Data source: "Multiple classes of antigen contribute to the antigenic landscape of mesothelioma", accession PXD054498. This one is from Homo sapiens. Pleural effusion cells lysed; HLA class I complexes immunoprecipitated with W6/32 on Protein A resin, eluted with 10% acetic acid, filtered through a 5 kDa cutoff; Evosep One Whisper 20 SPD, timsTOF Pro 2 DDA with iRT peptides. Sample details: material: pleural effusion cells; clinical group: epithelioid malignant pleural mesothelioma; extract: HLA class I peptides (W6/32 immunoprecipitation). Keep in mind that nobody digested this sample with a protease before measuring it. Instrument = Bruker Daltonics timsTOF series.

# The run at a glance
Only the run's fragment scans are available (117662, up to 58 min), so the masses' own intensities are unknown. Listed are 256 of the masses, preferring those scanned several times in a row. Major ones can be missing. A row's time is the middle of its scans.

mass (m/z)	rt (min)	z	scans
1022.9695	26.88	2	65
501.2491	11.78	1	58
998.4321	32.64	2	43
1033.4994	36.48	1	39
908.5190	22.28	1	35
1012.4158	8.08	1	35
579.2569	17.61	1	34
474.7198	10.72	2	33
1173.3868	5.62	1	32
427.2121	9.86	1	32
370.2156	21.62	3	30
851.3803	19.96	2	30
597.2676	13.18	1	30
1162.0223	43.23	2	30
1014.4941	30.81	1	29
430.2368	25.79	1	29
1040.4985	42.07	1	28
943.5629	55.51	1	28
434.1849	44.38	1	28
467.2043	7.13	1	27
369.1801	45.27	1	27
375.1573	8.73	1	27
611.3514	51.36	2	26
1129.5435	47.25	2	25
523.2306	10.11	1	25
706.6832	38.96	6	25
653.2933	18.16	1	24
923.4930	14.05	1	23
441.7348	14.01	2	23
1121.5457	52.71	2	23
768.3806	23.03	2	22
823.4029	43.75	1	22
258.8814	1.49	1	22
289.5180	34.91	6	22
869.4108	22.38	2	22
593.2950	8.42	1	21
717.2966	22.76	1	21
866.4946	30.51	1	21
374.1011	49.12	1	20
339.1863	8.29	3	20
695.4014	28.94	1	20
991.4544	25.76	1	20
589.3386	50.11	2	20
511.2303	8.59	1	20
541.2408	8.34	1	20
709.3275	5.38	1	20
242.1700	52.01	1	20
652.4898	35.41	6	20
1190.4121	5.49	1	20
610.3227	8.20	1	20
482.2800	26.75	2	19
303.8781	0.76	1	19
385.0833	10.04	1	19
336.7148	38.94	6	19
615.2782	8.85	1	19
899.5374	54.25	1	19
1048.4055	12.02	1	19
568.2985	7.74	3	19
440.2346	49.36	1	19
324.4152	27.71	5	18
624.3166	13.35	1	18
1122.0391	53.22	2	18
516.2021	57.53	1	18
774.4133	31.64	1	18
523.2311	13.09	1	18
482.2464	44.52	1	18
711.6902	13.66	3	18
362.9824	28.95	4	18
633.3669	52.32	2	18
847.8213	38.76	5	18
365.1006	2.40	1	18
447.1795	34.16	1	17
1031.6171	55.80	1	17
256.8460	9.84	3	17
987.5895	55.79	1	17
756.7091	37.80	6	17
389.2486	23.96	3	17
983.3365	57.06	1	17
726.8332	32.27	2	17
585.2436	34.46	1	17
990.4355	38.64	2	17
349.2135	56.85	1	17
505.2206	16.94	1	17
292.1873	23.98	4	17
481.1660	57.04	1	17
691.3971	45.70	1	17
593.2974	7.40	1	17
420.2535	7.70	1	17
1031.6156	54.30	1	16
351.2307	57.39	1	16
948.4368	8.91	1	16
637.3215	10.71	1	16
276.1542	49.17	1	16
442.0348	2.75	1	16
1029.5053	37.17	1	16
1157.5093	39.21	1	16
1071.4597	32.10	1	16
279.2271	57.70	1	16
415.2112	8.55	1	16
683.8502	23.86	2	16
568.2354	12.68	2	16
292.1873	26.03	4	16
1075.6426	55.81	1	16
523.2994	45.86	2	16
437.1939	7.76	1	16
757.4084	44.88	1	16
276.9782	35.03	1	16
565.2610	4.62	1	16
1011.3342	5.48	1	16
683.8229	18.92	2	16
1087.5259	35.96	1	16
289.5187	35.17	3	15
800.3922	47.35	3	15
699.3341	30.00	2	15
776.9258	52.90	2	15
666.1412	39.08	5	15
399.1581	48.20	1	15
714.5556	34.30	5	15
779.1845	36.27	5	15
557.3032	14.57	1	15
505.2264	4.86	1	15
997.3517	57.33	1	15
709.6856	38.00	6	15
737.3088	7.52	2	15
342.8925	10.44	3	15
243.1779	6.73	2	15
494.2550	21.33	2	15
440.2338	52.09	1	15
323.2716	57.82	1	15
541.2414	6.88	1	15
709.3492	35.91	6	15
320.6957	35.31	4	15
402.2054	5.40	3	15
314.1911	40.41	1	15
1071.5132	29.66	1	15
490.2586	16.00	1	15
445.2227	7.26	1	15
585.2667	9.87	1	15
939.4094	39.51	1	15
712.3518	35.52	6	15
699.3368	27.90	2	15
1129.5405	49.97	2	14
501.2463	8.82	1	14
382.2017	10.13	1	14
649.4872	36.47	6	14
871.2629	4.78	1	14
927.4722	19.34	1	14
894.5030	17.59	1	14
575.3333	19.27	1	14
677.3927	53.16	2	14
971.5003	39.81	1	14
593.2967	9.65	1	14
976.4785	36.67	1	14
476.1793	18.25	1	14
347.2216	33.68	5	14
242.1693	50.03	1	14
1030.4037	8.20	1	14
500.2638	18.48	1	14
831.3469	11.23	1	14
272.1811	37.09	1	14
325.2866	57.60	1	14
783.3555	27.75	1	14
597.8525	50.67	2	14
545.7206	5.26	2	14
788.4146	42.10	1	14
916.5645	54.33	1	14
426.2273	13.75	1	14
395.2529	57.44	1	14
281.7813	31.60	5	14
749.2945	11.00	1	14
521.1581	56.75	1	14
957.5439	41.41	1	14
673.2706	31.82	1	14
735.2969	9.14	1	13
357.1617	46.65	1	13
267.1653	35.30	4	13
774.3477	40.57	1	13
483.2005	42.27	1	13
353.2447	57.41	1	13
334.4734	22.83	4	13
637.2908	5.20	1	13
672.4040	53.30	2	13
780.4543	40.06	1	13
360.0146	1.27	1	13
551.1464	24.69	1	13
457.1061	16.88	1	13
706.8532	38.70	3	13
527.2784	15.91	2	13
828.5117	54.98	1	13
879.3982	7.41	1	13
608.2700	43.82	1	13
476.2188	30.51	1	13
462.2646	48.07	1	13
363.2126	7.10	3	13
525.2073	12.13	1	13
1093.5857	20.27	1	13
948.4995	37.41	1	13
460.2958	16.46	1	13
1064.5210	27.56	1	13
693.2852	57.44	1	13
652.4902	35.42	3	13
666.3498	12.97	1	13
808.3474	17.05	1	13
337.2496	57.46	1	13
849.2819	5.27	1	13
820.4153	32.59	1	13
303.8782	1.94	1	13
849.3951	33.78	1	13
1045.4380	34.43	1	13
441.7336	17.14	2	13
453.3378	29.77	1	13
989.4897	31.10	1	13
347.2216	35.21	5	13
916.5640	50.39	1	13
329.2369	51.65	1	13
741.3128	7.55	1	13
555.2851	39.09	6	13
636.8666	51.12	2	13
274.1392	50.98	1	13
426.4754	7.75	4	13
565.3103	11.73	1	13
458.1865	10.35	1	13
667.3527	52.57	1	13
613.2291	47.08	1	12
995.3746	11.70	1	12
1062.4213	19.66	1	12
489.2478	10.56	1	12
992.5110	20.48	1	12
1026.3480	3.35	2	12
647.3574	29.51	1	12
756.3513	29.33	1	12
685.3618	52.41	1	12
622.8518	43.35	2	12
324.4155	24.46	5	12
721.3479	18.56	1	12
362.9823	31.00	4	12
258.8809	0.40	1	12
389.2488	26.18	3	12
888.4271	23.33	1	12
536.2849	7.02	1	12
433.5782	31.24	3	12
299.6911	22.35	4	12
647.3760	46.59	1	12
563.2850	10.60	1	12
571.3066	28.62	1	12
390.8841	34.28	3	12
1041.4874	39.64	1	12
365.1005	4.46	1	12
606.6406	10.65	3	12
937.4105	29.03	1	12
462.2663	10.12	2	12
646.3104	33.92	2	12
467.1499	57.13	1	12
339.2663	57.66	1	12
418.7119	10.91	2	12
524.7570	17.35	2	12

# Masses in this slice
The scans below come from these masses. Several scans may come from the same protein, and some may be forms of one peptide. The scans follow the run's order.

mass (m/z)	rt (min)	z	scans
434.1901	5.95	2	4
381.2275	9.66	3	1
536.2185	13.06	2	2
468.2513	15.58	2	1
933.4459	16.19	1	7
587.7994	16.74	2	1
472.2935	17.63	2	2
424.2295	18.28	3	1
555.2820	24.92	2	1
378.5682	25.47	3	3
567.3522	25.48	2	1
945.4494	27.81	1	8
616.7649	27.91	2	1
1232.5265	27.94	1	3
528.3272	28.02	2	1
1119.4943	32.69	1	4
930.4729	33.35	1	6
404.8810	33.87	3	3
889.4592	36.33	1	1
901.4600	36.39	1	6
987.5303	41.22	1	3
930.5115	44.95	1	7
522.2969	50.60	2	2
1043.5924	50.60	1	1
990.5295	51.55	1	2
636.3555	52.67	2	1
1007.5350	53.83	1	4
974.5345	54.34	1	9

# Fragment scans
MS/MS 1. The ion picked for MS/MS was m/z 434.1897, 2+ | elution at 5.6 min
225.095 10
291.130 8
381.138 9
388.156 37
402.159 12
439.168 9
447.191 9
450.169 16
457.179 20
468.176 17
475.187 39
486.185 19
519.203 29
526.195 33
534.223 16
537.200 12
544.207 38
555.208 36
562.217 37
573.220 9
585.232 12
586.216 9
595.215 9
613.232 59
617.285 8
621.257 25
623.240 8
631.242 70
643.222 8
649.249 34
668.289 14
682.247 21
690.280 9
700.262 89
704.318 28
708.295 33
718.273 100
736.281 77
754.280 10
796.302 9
Top candidate: YSHSSSSL (0.98)
From: Extended synaptotagmin-1 (ESYT1, Q9BSJ8)
Peak labels: 225.10 internal-SH | 388.16 b3 | 447.19 a4 | 457.18 b4-H2O | 475.19 b4 | 534.22 a5 | 544.21 b5-H2O | 562.22 b5 | 617.29 y6 | 621.26 a6 | 631.24 b6-H2O | 649.25 b6 | 704.32 y7 | 708.30 a7 | 718.27 b7-H2O | 736.28 b7

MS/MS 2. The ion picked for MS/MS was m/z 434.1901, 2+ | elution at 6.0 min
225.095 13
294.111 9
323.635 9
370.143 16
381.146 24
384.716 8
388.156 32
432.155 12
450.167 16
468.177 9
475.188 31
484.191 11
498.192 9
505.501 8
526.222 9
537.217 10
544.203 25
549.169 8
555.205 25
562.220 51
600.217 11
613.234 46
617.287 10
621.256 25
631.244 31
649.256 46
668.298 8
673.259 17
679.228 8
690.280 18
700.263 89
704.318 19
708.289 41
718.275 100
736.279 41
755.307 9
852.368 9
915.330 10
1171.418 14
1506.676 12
Same precursor as scan 1 and at about the same time. The peaks in common include scan 1's b3, b4, b5, b6, b7, y6 and y7.
Top candidate: YSHSSSSL (0.99)
From: Extended synaptotagmin-1 (ESYT1, Q9BSJ8)
Peak labels: 225.10 internal-SH | 370.14 b3-H2O | 388.16 b3 | 475.19 b4 | 544.20 b5-H2O | 562.22 b5 | 617.29 y6 | 621.26 a6 | 631.24 b6-H2O | 649.26 b6 | 704.32 y7 | 708.29 a7 | 718.28 b7-H2O | 736.28 b7

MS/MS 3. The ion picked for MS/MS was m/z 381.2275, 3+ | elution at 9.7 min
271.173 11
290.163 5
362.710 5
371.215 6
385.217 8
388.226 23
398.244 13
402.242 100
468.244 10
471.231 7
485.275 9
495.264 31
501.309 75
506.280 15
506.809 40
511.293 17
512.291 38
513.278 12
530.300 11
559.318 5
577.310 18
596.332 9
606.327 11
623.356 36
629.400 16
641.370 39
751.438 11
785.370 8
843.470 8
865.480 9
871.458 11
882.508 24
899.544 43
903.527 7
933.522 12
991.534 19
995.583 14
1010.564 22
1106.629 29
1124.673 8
Top candidate: ELRNKVNRL (0.99)
From: Protein TFG (TFG, Q92734)
Peak labels: 271.17 y2-NH3 | 385.22 y3-NH3 | 402.24 y3 | 485.28 a4 | 495.26 b4-H2O | 501.31 y4 | 506.81 y8++ | 513.28 b4 | 623.36 b5-H2O | 629.40 y5 | 641.37 b5 | 882.51 y7-NH3 | 899.54 y7 | 995.58 y8-NH3 | 1010.56 b8

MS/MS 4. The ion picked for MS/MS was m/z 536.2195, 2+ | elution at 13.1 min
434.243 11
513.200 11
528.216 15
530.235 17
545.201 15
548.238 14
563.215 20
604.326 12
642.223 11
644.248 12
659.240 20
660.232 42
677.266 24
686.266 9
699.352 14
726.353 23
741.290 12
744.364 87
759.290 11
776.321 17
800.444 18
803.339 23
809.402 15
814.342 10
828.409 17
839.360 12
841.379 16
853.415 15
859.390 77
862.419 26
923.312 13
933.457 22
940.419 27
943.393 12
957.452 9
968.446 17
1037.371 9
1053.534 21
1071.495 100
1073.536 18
Top candidate: MTDNTNVNY (0.99)
From: Carotenoid-cleaving dioxygenase, mitochondrial (BCO2, Q9BYV7)
Peak labels: 545.20 b5-H2O | 563.22 b5 | 659.24 b6-H2O | 660.23 b6-NH3 | 677.27 b6 | 759.29 b7-NH3 | 776.32 b7 | 839.36 y7 | 940.42 y8

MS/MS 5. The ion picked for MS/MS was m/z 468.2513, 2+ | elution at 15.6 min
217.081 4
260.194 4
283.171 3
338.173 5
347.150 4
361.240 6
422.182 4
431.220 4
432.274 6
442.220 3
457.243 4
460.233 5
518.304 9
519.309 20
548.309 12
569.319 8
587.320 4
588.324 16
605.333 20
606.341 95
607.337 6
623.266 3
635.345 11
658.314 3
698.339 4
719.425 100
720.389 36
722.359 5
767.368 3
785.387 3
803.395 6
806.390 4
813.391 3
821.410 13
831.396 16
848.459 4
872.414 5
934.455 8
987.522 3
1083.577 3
Top candidate: SEISSATKL (0.99)
From: Transcriptional regulator ATRX (ATRX, P46100)
Peak labels: 217.08 b2 | 260.19 y2 | 347.15 internal-SSAT | 361.24 y3 | 432.27 y4 | 519.31 y5 | 588.32 y6-H2O | 606.34 y6 | 607.34 y6 isotope | 719.43 y7 | 848.46 y8

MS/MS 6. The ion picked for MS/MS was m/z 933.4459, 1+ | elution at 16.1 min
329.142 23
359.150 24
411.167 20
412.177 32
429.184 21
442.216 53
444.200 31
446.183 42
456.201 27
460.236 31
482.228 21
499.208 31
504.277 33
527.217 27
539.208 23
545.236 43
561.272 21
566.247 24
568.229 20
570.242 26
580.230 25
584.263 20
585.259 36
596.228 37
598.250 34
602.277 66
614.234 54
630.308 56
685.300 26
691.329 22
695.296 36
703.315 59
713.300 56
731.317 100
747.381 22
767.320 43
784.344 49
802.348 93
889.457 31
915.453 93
Top candidate: GEVSTQEAL (0.99)
From: Abasic site processing protein HMCES (HMCES, Q96FZ2)
Peak labels: 329.14 internal-QEA | 359.15 internal-TQE | 442.22 y4-H2O | 446.18 internal-STQE | 456.20 b5-H2O | 460.24 y4 | 561.27 y5 | 584.26 b6-H2O | 585.26 b6-NH3 | 602.28 b6 | 630.31 y6-H2O | 703.32 a7 | 713.30 b7-H2O | 731.32 b7 | 747.38 y7 | 784.34 b8-H2O | 802.35 b8 | 915.45 precursor-H2O

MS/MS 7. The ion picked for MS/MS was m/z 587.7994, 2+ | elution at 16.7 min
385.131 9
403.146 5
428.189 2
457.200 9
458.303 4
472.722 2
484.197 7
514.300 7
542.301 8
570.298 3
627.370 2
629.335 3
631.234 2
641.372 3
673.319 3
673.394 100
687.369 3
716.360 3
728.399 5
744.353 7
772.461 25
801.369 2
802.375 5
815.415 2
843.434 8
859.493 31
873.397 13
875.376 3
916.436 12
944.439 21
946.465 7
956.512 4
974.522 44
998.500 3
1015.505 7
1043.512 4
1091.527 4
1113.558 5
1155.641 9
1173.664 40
Top candidate: AEDSVSQRAVL (0.99)
From: Probable ATP-dependent RNA helicase DDX56 (DDX56, Q9NY93)
Peak labels: 385.13 b4-H2O | 403.15 b4 | 458.30 y4 | 472.72 b9++ | 484.20 b5-H2O | 673.39 y6 | 772.46 y7 | 859.49 y8 | 873.40 b8 | 916.44 a9 | 944.44 b9 | 956.51 y9-H2O | 974.52 y9 | 1015.51 a10 | 1043.51 b10

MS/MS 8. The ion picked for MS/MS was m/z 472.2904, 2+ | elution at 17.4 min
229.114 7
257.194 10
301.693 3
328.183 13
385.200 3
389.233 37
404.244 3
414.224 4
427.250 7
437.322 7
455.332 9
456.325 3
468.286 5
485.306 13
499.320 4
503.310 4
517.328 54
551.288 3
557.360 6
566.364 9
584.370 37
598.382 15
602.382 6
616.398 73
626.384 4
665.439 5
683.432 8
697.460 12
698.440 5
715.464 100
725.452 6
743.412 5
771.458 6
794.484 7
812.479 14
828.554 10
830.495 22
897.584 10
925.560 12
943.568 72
Top candidate: DLVVKKEL (0.99)
From: Abasic site processing protein HMCES (HMCES, Q96FZ2)
Peak labels: 229.11 b2 | 257.19 internal-KK | 328.18 b3 | 389.23 y3 | 427.25 b4 | 455.33 internal-VVKK | 485.31 internal-VKKE | 499.32 y4-H2O | 517.33 y4 | 598.38 y5-H2O | 616.40 y5 | 683.43 b6 | 697.46 y6-H2O | 698.44 y6-NH3 | 715.46 y6 | 812.48 b7 | 828.55 y7 | 943.57 precursor

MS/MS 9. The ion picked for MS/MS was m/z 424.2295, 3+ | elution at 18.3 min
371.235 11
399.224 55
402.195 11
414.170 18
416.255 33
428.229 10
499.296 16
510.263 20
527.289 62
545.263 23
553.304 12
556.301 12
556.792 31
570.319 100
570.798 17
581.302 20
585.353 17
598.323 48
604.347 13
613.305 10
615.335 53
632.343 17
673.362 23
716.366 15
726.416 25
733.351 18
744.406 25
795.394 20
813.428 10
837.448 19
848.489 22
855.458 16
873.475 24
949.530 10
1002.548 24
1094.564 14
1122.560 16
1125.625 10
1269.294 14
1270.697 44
Top candidate: RELQAKFEHL (0.99)
From: Septin-10 (SEPTIN10, Q9P0V9)
Peak labels: 371.24 a3 | 399.22 b3 | 414.17 internal-FEH | 428.23 b7-H2O++ | 499.30 a4 | 510.26 b4-NH3 | 527.29 b4 | 545.26 y4 | 570.32 b9++ | 581.30 b5-NH3 | 598.32 b5 | 673.36 y5 | 726.42 b6 | 744.41 y6 | 855.46 b7-H2O | 873.48 b7 | 1002.55 b8 | 1122.56 b9-NH3

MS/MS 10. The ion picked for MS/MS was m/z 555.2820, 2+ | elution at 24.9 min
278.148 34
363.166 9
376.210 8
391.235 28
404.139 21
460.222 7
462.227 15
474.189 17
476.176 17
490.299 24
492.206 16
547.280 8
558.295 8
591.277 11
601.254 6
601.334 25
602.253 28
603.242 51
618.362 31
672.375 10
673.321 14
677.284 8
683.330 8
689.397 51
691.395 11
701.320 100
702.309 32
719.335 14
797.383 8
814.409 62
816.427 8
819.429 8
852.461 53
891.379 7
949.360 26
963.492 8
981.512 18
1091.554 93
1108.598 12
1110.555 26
Top candidate: QEYAQVIKM (0.99)
From: Eukaryotic translation initiation factor 1A, Y-chromosomal (EIF1AY, O14602) (or a close relative)
Peak labels: 278.15 y2 | 363.17 internal-YAQ | 391.24 y3 | 404.14 b3-NH3 | 462.23 internal-YAQV | 474.19 b4-H2O | 490.30 y4 | 492.21 b4 | 601.33 y5-NH3 | 602.25 b5-H2O | 603.24 b5-NH3 | 618.36 y5 | 672.38 y6-NH3 | 689.40 y6 | 701.32 b6-H2O | 702.31 b6-NH3 | 719.34 b6 | 814.41 b7-H2O | 852.46 y7 | 963.49 y8-H2O | 981.51 y8

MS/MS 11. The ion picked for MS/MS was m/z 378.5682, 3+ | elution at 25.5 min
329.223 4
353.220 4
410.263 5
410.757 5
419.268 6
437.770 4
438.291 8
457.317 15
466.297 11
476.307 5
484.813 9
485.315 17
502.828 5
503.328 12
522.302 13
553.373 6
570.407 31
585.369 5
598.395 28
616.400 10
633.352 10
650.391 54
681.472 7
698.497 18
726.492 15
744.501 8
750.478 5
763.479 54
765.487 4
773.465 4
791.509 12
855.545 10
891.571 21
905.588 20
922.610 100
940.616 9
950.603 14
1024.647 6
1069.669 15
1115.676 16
Top candidate: ELKIKRSLF (0.99)
From: Septin-10 (SEPTIN10, Q9P0V9) (or a close relative)
Peak labels: 353.22 b3-H2O | 419.27 b7-H2O++ | 437.77 y7-NH3++ | 466.30 b4-H2O | 476.31 b8-NH3++ | 484.81 b8++ | 485.32 internal-IKRS | 502.83 y8++ | 522.30 y4 | 633.35 y5-NH3 | 650.39 y5 | 750.48 b6-H2O | 763.48 y6 | 855.55 b7 | 891.57 y7 | 950.60 b8-H2O

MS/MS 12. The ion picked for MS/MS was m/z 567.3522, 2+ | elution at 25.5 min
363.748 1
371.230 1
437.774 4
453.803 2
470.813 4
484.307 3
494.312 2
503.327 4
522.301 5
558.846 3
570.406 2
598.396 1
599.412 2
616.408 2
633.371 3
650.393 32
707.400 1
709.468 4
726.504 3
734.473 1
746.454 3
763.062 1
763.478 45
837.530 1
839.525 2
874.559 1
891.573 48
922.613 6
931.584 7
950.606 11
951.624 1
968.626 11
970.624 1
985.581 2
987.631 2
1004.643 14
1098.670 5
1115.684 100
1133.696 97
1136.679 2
Same neutral mass as scan 11, at another charge and at about the same time. Shared peaks include that scan's y4, y5, y6 and y7.
Top candidate: ELKIKRSLF (0.99)
From: Septin-10 (SEPTIN10, Q9P0V9) (or a close relative)
Peak labels: 371.23 b3 | 437.77 y7-NH3++ | 484.31 b4 | 494.31 y8-NH3++ | 522.30 y4 | 558.85 precursor-NH3++ | 633.37 y5-NH3 | 650.39 y5 | 746.45 y6-NH3 | 763.48 y6 | 837.53 b7-H2O | 874.56 y7-NH3 | 891.57 y7 | 950.61 b8-H2O | 951.62 b8-H2O isotope | 968.63 b8 | 987.63 y8-NH3 | 1004.64 y8 | 1133.70 precursor

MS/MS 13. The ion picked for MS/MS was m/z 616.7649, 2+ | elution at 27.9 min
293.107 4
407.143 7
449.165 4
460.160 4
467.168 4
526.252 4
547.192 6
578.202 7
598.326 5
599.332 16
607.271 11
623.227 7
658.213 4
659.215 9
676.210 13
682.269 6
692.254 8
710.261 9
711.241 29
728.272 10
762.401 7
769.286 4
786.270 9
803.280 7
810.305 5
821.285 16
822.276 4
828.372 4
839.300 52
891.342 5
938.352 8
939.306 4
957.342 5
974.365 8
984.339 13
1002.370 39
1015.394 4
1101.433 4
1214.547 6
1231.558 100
Top candidate: YESSEDQYVL (0.99)
From: Store-operated calcium entry-associated regulatory factor (SARAF, Q96BY9)
Peak labels: 293.11 b2 | 449.17 b4-H2O | 460.16 internal-SEDQ | 467.17 b4 | 578.20 b5-H2O | 711.24 b6 | 821.29 b7-H2O | 822.28 b7-NH3 | 839.30 b7 | 974.37 a8 | 984.34 b8-H2O | 1002.37 b8 | 1101.43 b9

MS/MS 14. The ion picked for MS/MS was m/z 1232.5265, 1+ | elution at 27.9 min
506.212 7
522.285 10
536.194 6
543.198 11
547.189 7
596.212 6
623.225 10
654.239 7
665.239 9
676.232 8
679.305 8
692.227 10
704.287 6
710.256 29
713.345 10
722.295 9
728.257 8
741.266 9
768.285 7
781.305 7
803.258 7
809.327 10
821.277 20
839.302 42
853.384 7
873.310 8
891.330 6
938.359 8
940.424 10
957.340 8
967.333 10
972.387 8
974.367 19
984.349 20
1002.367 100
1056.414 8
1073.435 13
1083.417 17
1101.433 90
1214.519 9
The same neutral mass as scan 13, at another charge and at about the same time. The peaks in common include that scan's b7, b8 and b9.
Top candidate: YESSEDQYVL (0.99)
From: Store-operated calcium entry-associated regulatory factor (SARAF, Q96BY9)
Peak labels: 522.29 y4 | 536.19 internal-EDQY | 596.21 b5 | 839.30 b7 | 853.38 y7 | 940.42 y8 | 974.37 a8 | 984.35 b8-H2O | 1002.37 b8 | 1073.44 a9 | 1083.42 b9-H2O | 1101.43 b9 | 1214.52 precursor-H2O

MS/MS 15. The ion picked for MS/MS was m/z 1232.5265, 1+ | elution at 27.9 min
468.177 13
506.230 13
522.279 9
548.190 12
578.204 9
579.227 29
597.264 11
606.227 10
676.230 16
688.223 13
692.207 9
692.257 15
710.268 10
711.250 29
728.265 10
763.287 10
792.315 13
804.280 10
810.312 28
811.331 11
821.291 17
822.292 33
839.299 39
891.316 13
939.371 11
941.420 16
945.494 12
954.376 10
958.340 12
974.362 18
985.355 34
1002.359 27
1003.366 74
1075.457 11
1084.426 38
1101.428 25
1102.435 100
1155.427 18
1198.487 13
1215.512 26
Same precursor as scan 14 and at about the same time. The peaks in common include scan 14's b7, b8 and b9.
Top candidate: YESSEDQYVL (0.90)
From: Store-operated calcium entry-associated regulatory factor (SARAF, Q96BY9)
Peak labels: 578.20 b5-H2O | 821.29 b7-H2O | 839.30 b7 | 974.36 a8 | 1002.36 b8 | 1101.43 b9

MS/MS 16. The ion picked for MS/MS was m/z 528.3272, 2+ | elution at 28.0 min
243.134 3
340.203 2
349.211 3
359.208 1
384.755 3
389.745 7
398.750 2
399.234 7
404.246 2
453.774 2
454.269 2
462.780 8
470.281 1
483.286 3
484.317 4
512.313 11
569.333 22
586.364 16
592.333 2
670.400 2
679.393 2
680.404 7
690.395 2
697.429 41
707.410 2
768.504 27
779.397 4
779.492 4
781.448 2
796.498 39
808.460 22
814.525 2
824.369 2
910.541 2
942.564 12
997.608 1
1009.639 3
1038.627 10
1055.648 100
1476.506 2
Top candidate: RELLGKVQL (0.99)
From: Extended synaptotagmin-1 (ESYT1, Q9BSJ8)
Peak labels: 243.13 y2-NH3 | 349.21 b6++ | 389.75 b7-H2O++ | 398.75 b7++ | 399.23 b3 | 453.77 b8-H2O++ | 454.27 b8-NH3++ | 462.78 b8++ | 484.32 a4 | 512.31 b4 | 569.33 b5 | 680.40 b6-NH3 | 697.43 b6 | 768.50 a7 | 796.50 b7 | 1055.65 precursor

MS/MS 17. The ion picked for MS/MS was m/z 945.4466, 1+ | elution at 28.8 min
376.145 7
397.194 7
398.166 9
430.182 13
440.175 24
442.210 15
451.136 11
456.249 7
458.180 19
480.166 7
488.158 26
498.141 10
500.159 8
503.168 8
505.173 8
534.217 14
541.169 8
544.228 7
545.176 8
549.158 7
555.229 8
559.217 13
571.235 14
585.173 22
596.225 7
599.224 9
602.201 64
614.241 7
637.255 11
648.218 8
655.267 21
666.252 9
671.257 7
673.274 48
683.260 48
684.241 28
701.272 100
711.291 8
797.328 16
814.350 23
Top candidate: NEEDGGVIL (0.99)
From: Carotenoid-cleaving dioxygenase, mitochondrial (BCO2, Q9BYV7)
Peak labels: 488.16 b4 | 545.18 b5 | 585.17 b6-NH3 | 602.20 b6 | 673.27 a7 | 683.26 b7-H2O | 684.24 b7-NH3 | 701.27 b7 | 797.33 b8-NH3 | 814.35 b8

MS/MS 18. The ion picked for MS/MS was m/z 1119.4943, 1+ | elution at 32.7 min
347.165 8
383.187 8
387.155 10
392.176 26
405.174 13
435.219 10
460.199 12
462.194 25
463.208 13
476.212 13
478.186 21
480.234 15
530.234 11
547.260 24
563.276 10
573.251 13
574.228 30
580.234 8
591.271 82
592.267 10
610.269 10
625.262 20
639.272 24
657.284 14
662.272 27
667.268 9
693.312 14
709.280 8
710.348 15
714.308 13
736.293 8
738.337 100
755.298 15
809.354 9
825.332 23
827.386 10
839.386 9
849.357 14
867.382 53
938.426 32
Top candidate: YIDAQFEAY (0.99)
From: Septin-10 (SEPTIN10, Q9P0V9) (or a close relative)
Peak labels: 347.17 internal-AQF | 392.18 b3 | 405.17 internal-QFE | 435.22 a4 | 462.19 internal-DAQF | 463.21 b4 | 476.21 internal-AQFE | 563.28 a5 | 573.25 b5-H2O | 591.27 b5 | 592.27 b5 isotope | 639.27 y5-H2O | 657.28 y5 | 710.35 a6 | 738.34 b6 | 825.33 y7-H2O | 839.39 a7 | 849.36 b7-H2O | 867.38 b7 | 938.43 b8

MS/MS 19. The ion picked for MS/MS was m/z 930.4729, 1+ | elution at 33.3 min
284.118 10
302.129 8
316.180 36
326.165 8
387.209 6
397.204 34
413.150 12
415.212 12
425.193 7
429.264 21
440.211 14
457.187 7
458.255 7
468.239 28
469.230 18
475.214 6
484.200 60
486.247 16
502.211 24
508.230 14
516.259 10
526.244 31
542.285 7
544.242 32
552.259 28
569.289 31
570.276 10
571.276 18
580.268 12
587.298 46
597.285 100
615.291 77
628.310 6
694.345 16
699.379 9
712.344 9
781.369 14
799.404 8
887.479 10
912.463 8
Top candidate: AEAETLPSL (0.70) / SSPETLPSL (0.30)
From: Bifunctional 3'-phosphoadenosine 5'-phosphosulfate synthase 2 (PAPSS2, O95340), if the peptide is right
Peak labels for the first candidate: 284.12 internal-AET-H2O | 302.13 internal-AET | 316.18 y3 | 415.21 internal-AETL | 429.26 y4 | 484.20 b5-H2O | 502.21 b5 | 587.30 a6 | 597.29 b6-H2O | 615.29 b6 | 694.35 b7-H2O | 712.34 b7 | 781.37 b8-H2O | 912.46 precursor-H2O

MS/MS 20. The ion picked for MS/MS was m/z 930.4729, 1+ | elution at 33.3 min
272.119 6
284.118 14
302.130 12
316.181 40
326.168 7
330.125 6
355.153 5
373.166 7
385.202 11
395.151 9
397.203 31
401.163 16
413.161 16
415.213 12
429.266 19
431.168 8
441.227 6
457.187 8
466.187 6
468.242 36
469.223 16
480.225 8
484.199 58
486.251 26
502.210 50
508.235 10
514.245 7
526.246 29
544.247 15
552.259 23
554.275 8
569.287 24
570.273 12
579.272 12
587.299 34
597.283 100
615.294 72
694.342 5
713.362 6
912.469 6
Top candidate: AEAETLPSL (0.80) / SSPETLPSL (0.15)
From: Bifunctional 3'-phosphoadenosine 5'-phosphosulfate synthase 2 (PAPSS2, O95340), if the peptide is right
Peak labels for the first candidate: 272.12 b3 | 284.12 internal-AET-H2O | 302.13 internal-AET | 316.18 y3 | 330.13 internal-EAE | 373.17 a4 | 401.16 b4 | 415.21 internal-AETL | 429.27 y4 | 431.17 internal-EAET | 441.23 internal-ETLP | 484.20 b5-H2O | 502.21 b5 | 587.30 a6 | 597.28 b6-H2O | 615.29 b6 | 694.34 b7-H2O | 912.47 precursor-H2O

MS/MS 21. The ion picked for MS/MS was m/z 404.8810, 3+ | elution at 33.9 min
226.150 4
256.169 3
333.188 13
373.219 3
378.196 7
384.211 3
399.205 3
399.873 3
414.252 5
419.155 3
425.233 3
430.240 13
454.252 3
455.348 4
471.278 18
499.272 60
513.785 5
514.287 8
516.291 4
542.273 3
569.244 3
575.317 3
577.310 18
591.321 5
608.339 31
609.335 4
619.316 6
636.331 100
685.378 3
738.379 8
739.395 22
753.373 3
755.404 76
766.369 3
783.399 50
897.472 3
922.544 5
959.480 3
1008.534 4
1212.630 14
Top candidate: RVWGHFPKW (0.99)
From: Carotenoid-cleaving dioxygenase, mitochondrial (BCO2, Q9BYV7)
Peak labels: 226.15 internal-PK | 256.17 b2 | 333.19 y2 | 373.22 internal-FPK | 399.21 precursor-NH3+++ | 414.25 a3 | 425.23 b3-NH3 | 430.24 y3 | 471.28 a4 | 499.27 b4 | 577.31 y4 | 608.34 a5 | 609.34 a5 isotope | 619.32 b5-NH3 | 636.33 b5 | 755.40 a6 | 766.37 b6-NH3 | 783.40 b6 | 1008.53 b8 | 1212.63 precursor

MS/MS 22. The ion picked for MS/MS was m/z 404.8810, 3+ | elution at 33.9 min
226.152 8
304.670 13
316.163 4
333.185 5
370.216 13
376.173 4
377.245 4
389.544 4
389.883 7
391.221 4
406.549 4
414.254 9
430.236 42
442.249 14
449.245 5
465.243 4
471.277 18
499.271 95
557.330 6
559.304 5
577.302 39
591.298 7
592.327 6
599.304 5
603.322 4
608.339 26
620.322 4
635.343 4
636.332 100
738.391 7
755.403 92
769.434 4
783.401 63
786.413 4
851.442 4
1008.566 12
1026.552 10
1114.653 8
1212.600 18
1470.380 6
The same precursor as scan 21 and at about the same time. The peaks in common include scan 21's b4, b5, b6, y2, y3 and y4.
Top candidate: RVWGHFPKW (0.99)
From: Carotenoid-cleaving dioxygenase, mitochondrial (BCO2, Q9BYV7)
Peak labels: 226.15 internal-PK | 316.16 y2-NH3 | 333.19 y2 | 414.25 a3 | 430.24 y3 | 442.25 b3 | 471.28 a4 | 499.27 b4 | 577.30 y4 | 608.34 a5 | 636.33 b5 | 755.40 a6 | 783.40 b6 | 1008.57 b8

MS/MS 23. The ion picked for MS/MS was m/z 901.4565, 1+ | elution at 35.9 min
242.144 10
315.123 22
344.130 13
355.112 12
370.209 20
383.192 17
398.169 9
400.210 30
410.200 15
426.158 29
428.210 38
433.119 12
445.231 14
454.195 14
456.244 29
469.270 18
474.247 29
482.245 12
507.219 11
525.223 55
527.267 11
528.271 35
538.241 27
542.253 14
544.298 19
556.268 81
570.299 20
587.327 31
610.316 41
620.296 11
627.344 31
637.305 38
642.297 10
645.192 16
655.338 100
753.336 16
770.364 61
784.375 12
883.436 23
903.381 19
Top candidate: GEGALQVDL (0.65) / NEALVDQL (0.20) / GEQLVDQL (0.10)
From: Splicing factor, arginine/serine-rich 19 (SCAF1, Q9H7N4), if the peptide is right
Peak labels for the first candidate: 242.14 internal-LQ | 315.12 b4 | 370.21 internal-GALQ | 400.21 a5 | 410.20 b5-H2O | 428.21 b5 | 456.24 y4-H2O | 474.25 y4 | 528.27 a6 | 538.24 b6-H2O | 556.27 b6 | 570.30 y5-NH3 | 587.33 y5 | 627.34 a7 | 637.31 b7-H2O | 655.34 b7 | 753.34 b8-NH3 | 770.36 b8 | 883.44 precursor-H2O

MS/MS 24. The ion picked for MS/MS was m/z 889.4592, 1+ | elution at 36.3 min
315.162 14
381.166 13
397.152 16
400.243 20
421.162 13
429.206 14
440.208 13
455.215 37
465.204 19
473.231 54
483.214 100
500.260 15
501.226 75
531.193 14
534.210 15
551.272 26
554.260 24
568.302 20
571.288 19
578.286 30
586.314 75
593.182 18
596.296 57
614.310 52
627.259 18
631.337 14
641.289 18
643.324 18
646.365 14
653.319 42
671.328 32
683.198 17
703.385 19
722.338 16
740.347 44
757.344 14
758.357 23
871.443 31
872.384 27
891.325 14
Top candidate: GEGTGVLGSL (0.99)
From: Extended synaptotagmin-1 (ESYT1, Q9BSJ8)
Peak labels: 315.16 internal-GTGV | 473.23 a6 | 483.21 b6-H2O | 501.23 b6 | 586.31 a7 | 596.30 b7-H2O | 614.31 b7 | 643.32 a8 | 646.37 y7 | 653.32 b8-H2O | 671.33 b8 | 703.39 y8 | 740.35 b9-H2O | 758.36 b9 | 871.44 precursor-H2O

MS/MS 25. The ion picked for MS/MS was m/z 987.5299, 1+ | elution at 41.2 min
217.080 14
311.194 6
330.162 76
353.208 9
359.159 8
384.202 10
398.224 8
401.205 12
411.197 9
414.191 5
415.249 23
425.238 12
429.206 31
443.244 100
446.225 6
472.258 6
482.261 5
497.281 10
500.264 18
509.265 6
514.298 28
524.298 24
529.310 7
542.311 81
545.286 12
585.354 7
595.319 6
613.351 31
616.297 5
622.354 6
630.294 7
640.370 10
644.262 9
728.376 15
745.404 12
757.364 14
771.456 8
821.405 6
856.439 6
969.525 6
Top candidate: SELLVADQL (0.99)
From: Extended synaptotagmin-1 (ESYT1, Q9BSJ8)
Peak labels: 217.08 b2 | 330.16 b3 | 414.19 internal-VADQ | 415.25 a4 | 425.24 b4-H2O | 443.24 b4 | 446.23 y4 | 524.30 b5-H2O | 542.31 b5 | 545.29 y5 | 585.35 a6 | 613.35 b6 | 640.37 y6-H2O | 728.38 b7 | 771.46 y7 | 856.44 b8 | 969.53 precursor-H2O

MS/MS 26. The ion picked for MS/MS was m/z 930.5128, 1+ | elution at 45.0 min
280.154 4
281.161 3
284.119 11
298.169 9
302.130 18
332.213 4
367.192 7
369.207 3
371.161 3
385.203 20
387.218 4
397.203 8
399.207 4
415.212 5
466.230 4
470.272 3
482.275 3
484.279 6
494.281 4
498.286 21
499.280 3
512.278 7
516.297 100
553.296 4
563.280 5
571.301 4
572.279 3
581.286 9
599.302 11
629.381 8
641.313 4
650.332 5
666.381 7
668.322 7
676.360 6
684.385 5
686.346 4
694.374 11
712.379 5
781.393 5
Top candidate: AETLPSLSI (0.99)
From: Bifunctional 3'-phosphoadenosine 5'-phosphosulfate synthase 2 (PAPSS2, O95340)
Peak labels: 298.17 internal-LPS | 302.13 b3 | 332.21 y3 | 385.20 internal-PSLS | 387.22 a4 | 397.20 b4-H2O | 415.21 b4 | 498.29 y5-H2O | 512.28 b5 | 516.30 y5 | 571.30 a6 | 581.29 b6-H2O | 599.30 b6 | 629.38 y6 | 684.39 a7 | 694.37 b7-H2O | 712.38 b7 | 781.39 b8-H2O

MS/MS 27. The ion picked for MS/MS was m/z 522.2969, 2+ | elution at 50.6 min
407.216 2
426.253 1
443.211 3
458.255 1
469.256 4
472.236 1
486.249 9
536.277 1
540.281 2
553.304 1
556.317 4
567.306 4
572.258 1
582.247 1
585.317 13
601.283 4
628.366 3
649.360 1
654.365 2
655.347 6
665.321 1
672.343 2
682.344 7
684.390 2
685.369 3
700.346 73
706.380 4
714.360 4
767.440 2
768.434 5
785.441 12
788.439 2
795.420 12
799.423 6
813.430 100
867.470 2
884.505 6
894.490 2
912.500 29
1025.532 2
Top candidate: KEDLVDLVL (0.99)
From: E3 ubiquitin-protein ligase RNF34 (RNF34, Q969K3)
Peak labels: 407.22 b7++ | 443.21 internal-DLVD | 458.26 a4 | 486.25 b4 | 567.31 b5-H2O | 585.32 b5 | 672.34 a6 | 682.34 b6-H2O | 700.35 b6 | 768.43 y7-H2O | 785.44 a7 | 795.42 b7-H2O | 813.43 b7 | 884.51 a8 | 894.49 b8-H2O | 912.50 b8

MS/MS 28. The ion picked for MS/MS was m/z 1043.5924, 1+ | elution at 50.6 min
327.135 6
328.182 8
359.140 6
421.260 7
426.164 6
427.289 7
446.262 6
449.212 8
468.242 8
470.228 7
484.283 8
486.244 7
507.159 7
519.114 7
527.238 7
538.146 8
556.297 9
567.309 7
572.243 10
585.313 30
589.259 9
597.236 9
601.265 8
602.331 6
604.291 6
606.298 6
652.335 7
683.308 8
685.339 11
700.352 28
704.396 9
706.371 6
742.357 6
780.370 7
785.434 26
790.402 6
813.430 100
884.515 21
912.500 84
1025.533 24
The same neutral mass as scan 27, in a different charge state and at about the same time. The peaks in common include scan 27's b4, b5, b6, b7 and b8.
Top candidate: KEDLVDLVL (0.98)
From: E3 ubiquitin-protein ligase RNF34 (RNF34, Q969K3)
Peak labels: 328.18 internal-DLV | 468.24 b4-H2O | 486.24 b4 | 567.31 b5-H2O | 585.31 b5 | 683.31 b6-NH3 | 700.35 b6 | 785.43 a7 | 813.43 b7 | 884.52 a8 | 912.50 b8

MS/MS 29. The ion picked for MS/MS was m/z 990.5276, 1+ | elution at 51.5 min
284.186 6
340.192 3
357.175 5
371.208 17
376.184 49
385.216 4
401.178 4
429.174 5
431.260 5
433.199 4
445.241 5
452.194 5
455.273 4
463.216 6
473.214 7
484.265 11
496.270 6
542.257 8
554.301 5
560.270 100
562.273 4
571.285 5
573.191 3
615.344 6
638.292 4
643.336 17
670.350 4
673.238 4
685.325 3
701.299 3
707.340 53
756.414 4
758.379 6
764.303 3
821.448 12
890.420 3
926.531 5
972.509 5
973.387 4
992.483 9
Top candidate: VAIFPSPM[Oxidation]L (0.98)
From: Bifunctional 3'-phosphoadenosine 5'-phosphosulfate synthase 2 (PAPSS2, O95340)
Peak labels: 284.19 b3 | 376.18 y3 | 429.17 internal-PSPM[Oxidation] | 431.26 b4 | 445.24 internal-IFPS | 463.22 y4 | 496.27 y5-CH4SO | 542.26 y5-H2O | 560.27 y5 | 615.34 b6 | 643.34 y6-CH4SO | 707.34 y6 | 756.41 y7-CH4SO | 926.53 precursor-CH4SO | 972.51 precursor-H2O

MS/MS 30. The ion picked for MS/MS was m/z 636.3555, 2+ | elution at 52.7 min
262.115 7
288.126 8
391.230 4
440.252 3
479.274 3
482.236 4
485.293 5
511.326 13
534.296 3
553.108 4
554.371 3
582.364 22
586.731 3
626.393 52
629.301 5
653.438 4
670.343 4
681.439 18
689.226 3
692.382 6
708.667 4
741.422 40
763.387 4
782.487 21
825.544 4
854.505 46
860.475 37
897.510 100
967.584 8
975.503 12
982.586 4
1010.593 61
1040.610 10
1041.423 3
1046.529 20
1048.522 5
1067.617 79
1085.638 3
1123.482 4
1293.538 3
Top candidate: RLLQAVTDLGW (0.99)
From: Probable ATP-dependent RNA helicase DDX56 (DDX56, Q9NY93)
Peak labels: 262.12 y2 | 440.25 b8-H2O++ | 511.33 b4 | 534.30 b10++ | 554.37 a5 | 582.36 b5 | 653.44 a6 | 681.44 b6 | 782.49 b7 | 897.51 b8 | 982.59 a9 | 1010.59 b9 | 1067.62 b10

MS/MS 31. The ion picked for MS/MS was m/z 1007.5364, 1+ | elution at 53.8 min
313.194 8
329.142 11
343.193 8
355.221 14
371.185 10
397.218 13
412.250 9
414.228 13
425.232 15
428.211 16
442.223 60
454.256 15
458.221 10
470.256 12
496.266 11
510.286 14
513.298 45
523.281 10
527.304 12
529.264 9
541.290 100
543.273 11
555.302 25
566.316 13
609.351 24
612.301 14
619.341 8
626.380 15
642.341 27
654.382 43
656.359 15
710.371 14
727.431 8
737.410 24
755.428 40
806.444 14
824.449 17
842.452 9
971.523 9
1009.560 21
Top candidate: GEALAVLTSF (0.99)
From: Extended synaptotagmin-1 (ESYT1, Q9BSJ8)
Peak labels: 343.19 a4 | 371.19 b4 | 414.23 a5 | 442.22 b5 | 513.30 a6 | 523.28 b6-H2O | 541.29 b6 | 566.32 y5 | 619.34 y6-H2O | 626.38 a7 | 654.38 b7 | 727.43 a8 | 737.41 b8-H2O | 755.43 b8 | 824.45 b9-H2O | 842.45 b9

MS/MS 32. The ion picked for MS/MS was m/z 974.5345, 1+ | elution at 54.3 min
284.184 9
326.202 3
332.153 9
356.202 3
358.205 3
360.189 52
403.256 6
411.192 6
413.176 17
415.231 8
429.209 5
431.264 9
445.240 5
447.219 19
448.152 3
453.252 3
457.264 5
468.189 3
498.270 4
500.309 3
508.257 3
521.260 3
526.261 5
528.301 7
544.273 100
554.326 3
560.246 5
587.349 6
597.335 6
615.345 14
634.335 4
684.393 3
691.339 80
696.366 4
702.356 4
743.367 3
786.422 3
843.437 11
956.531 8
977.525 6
Against scan 29, the neutral mass is about 15.99 Da lighter. Recurring here: scan 29's b3, b4 and b6. Shifted by that mass: that scan's y3 to 360.19, y4 to 447.22, y5 to 544.27, y6 to 691.34.
Top candidate: VAIFPSPML (0.99)
From: Bifunctional 3'-phosphoadenosine 5'-phosphosulfate synthase 2 (PAPSS2, O95340)
Peak labels: 284.18 b3 | 332.15 internal-FPS | 358.21 internal-IFP | 360.19 y3 | 413.18 internal-PSPM | 429.21 y4-H2O | 431.26 b4 | 445.24 internal-IFPS | 447.22 y4 | 500.31 a5 | 526.26 y5-H2O | 528.30 b5 | 544.27 y5 | 587.35 a6 | 597.34 b6-H2O | 615.35 b6 | 691.34 y6 | 786.42 y7-H2O | 843.44 b8 | 956.53 precursor-H2O

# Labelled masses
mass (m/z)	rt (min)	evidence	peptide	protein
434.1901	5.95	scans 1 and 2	YSHSSSSL	ESYT1
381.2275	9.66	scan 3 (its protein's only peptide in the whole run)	ELRNKVNRL	TFG (rests on one peptide)
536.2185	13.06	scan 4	MTDNTNVNY	BCO2
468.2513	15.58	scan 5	SEISSATKL	ATRX
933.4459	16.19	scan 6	GEVSTQEAL	HMCES
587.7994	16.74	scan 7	AEDSVSQRAVL	DDX56
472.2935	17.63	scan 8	DLVVKKEL	HMCES
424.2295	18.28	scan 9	RELQAKFEHL	SEPTIN10
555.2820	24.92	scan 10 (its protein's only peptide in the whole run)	QEYAQVIKM	EIF1AY (or a close relative) (rests on one peptide)
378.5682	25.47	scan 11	ELKIKRSLF	SEPTIN10 (or a close relative)
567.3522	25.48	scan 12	ELKIKRSLF	SEPTIN10 (or a close relative)
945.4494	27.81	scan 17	NEEDGGVIL	BCO2
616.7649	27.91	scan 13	YESSEDQYVL	SARAF
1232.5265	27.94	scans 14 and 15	YESSEDQYVL	SARAF
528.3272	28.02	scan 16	RELLGKVQL	ESYT1
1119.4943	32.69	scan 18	YIDAQFEAY	SEPTIN10 (or a close relative)
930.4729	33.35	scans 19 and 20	AEAETLPSL (uncertain)	PAPSS2, if the peptide is right
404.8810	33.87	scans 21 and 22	RVWGHFPKW	BCO2
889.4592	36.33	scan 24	GEGTGVLGSL	ESYT1
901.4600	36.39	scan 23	GEGALQVDL (uncertain)	SCAF1, if the peptide is right
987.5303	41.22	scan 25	SELLVADQL	ESYT1
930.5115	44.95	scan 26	AETLPSLSI	PAPSS2
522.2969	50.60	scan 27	KEDLVDLVL	RNF34
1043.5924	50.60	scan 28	KEDLVDLVL	RNF34
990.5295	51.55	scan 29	VAIFPSPM[Oxidation]L	PAPSS2
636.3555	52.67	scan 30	RLLQAVTDLGW	DDX56
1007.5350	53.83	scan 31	GEALAVLTSF	ESYT1
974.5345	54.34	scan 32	VAIFPSPML	PAPSS2

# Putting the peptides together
- Scans 1, 2, 16, 24, 25 and 31: 5 peptides of Extended synaptotagmin-1 (ESYT1, Q9BSJ8). These scans cover residues 49-58, 867-876, 881-889, 927-934 and 1070-1078 of its 1104 residues.
- Scans 4, 17, 21 and 22: 3 peptides of Carotenoid-cleaving dioxygenase, mitochondrial (BCO2, Q9BYV7). These scans cover residues 71-79, 174-182 and 526-534 of its 579 residues.
- Scans 6 and 8: 2 peptides of Abasic site processing protein HMCES (HMCES, Q96FZ2). These scans cover residues 230-238 and 271-278 of its 354 residues.
- Scans 7 and 30: 2 peptides of Probable ATP-dependent RNA helicase DDX56 (DDX56, Q9NY93). These scans cover residues 17-27 and 121-131 of its 547 residues.
- Scans 9, 11, 12 and 18: 3 peptides of Septin-10 (SEPTIN10, Q9P0V9). These scans cover residues 145-153, 157-165 and 386-395 of its 454 residues. 2 of the peptides could also come from a close relative.
- Scans 26, 29 and 32: 2 peptides of Bifunctional 3'-phosphoadenosine 5'-phosphosulfate synthase 2 (PAPSS2, O95340). These scans cover residues 241-249 and 478-486 of its 614 residues. Scans 19 and 20 may belong here too.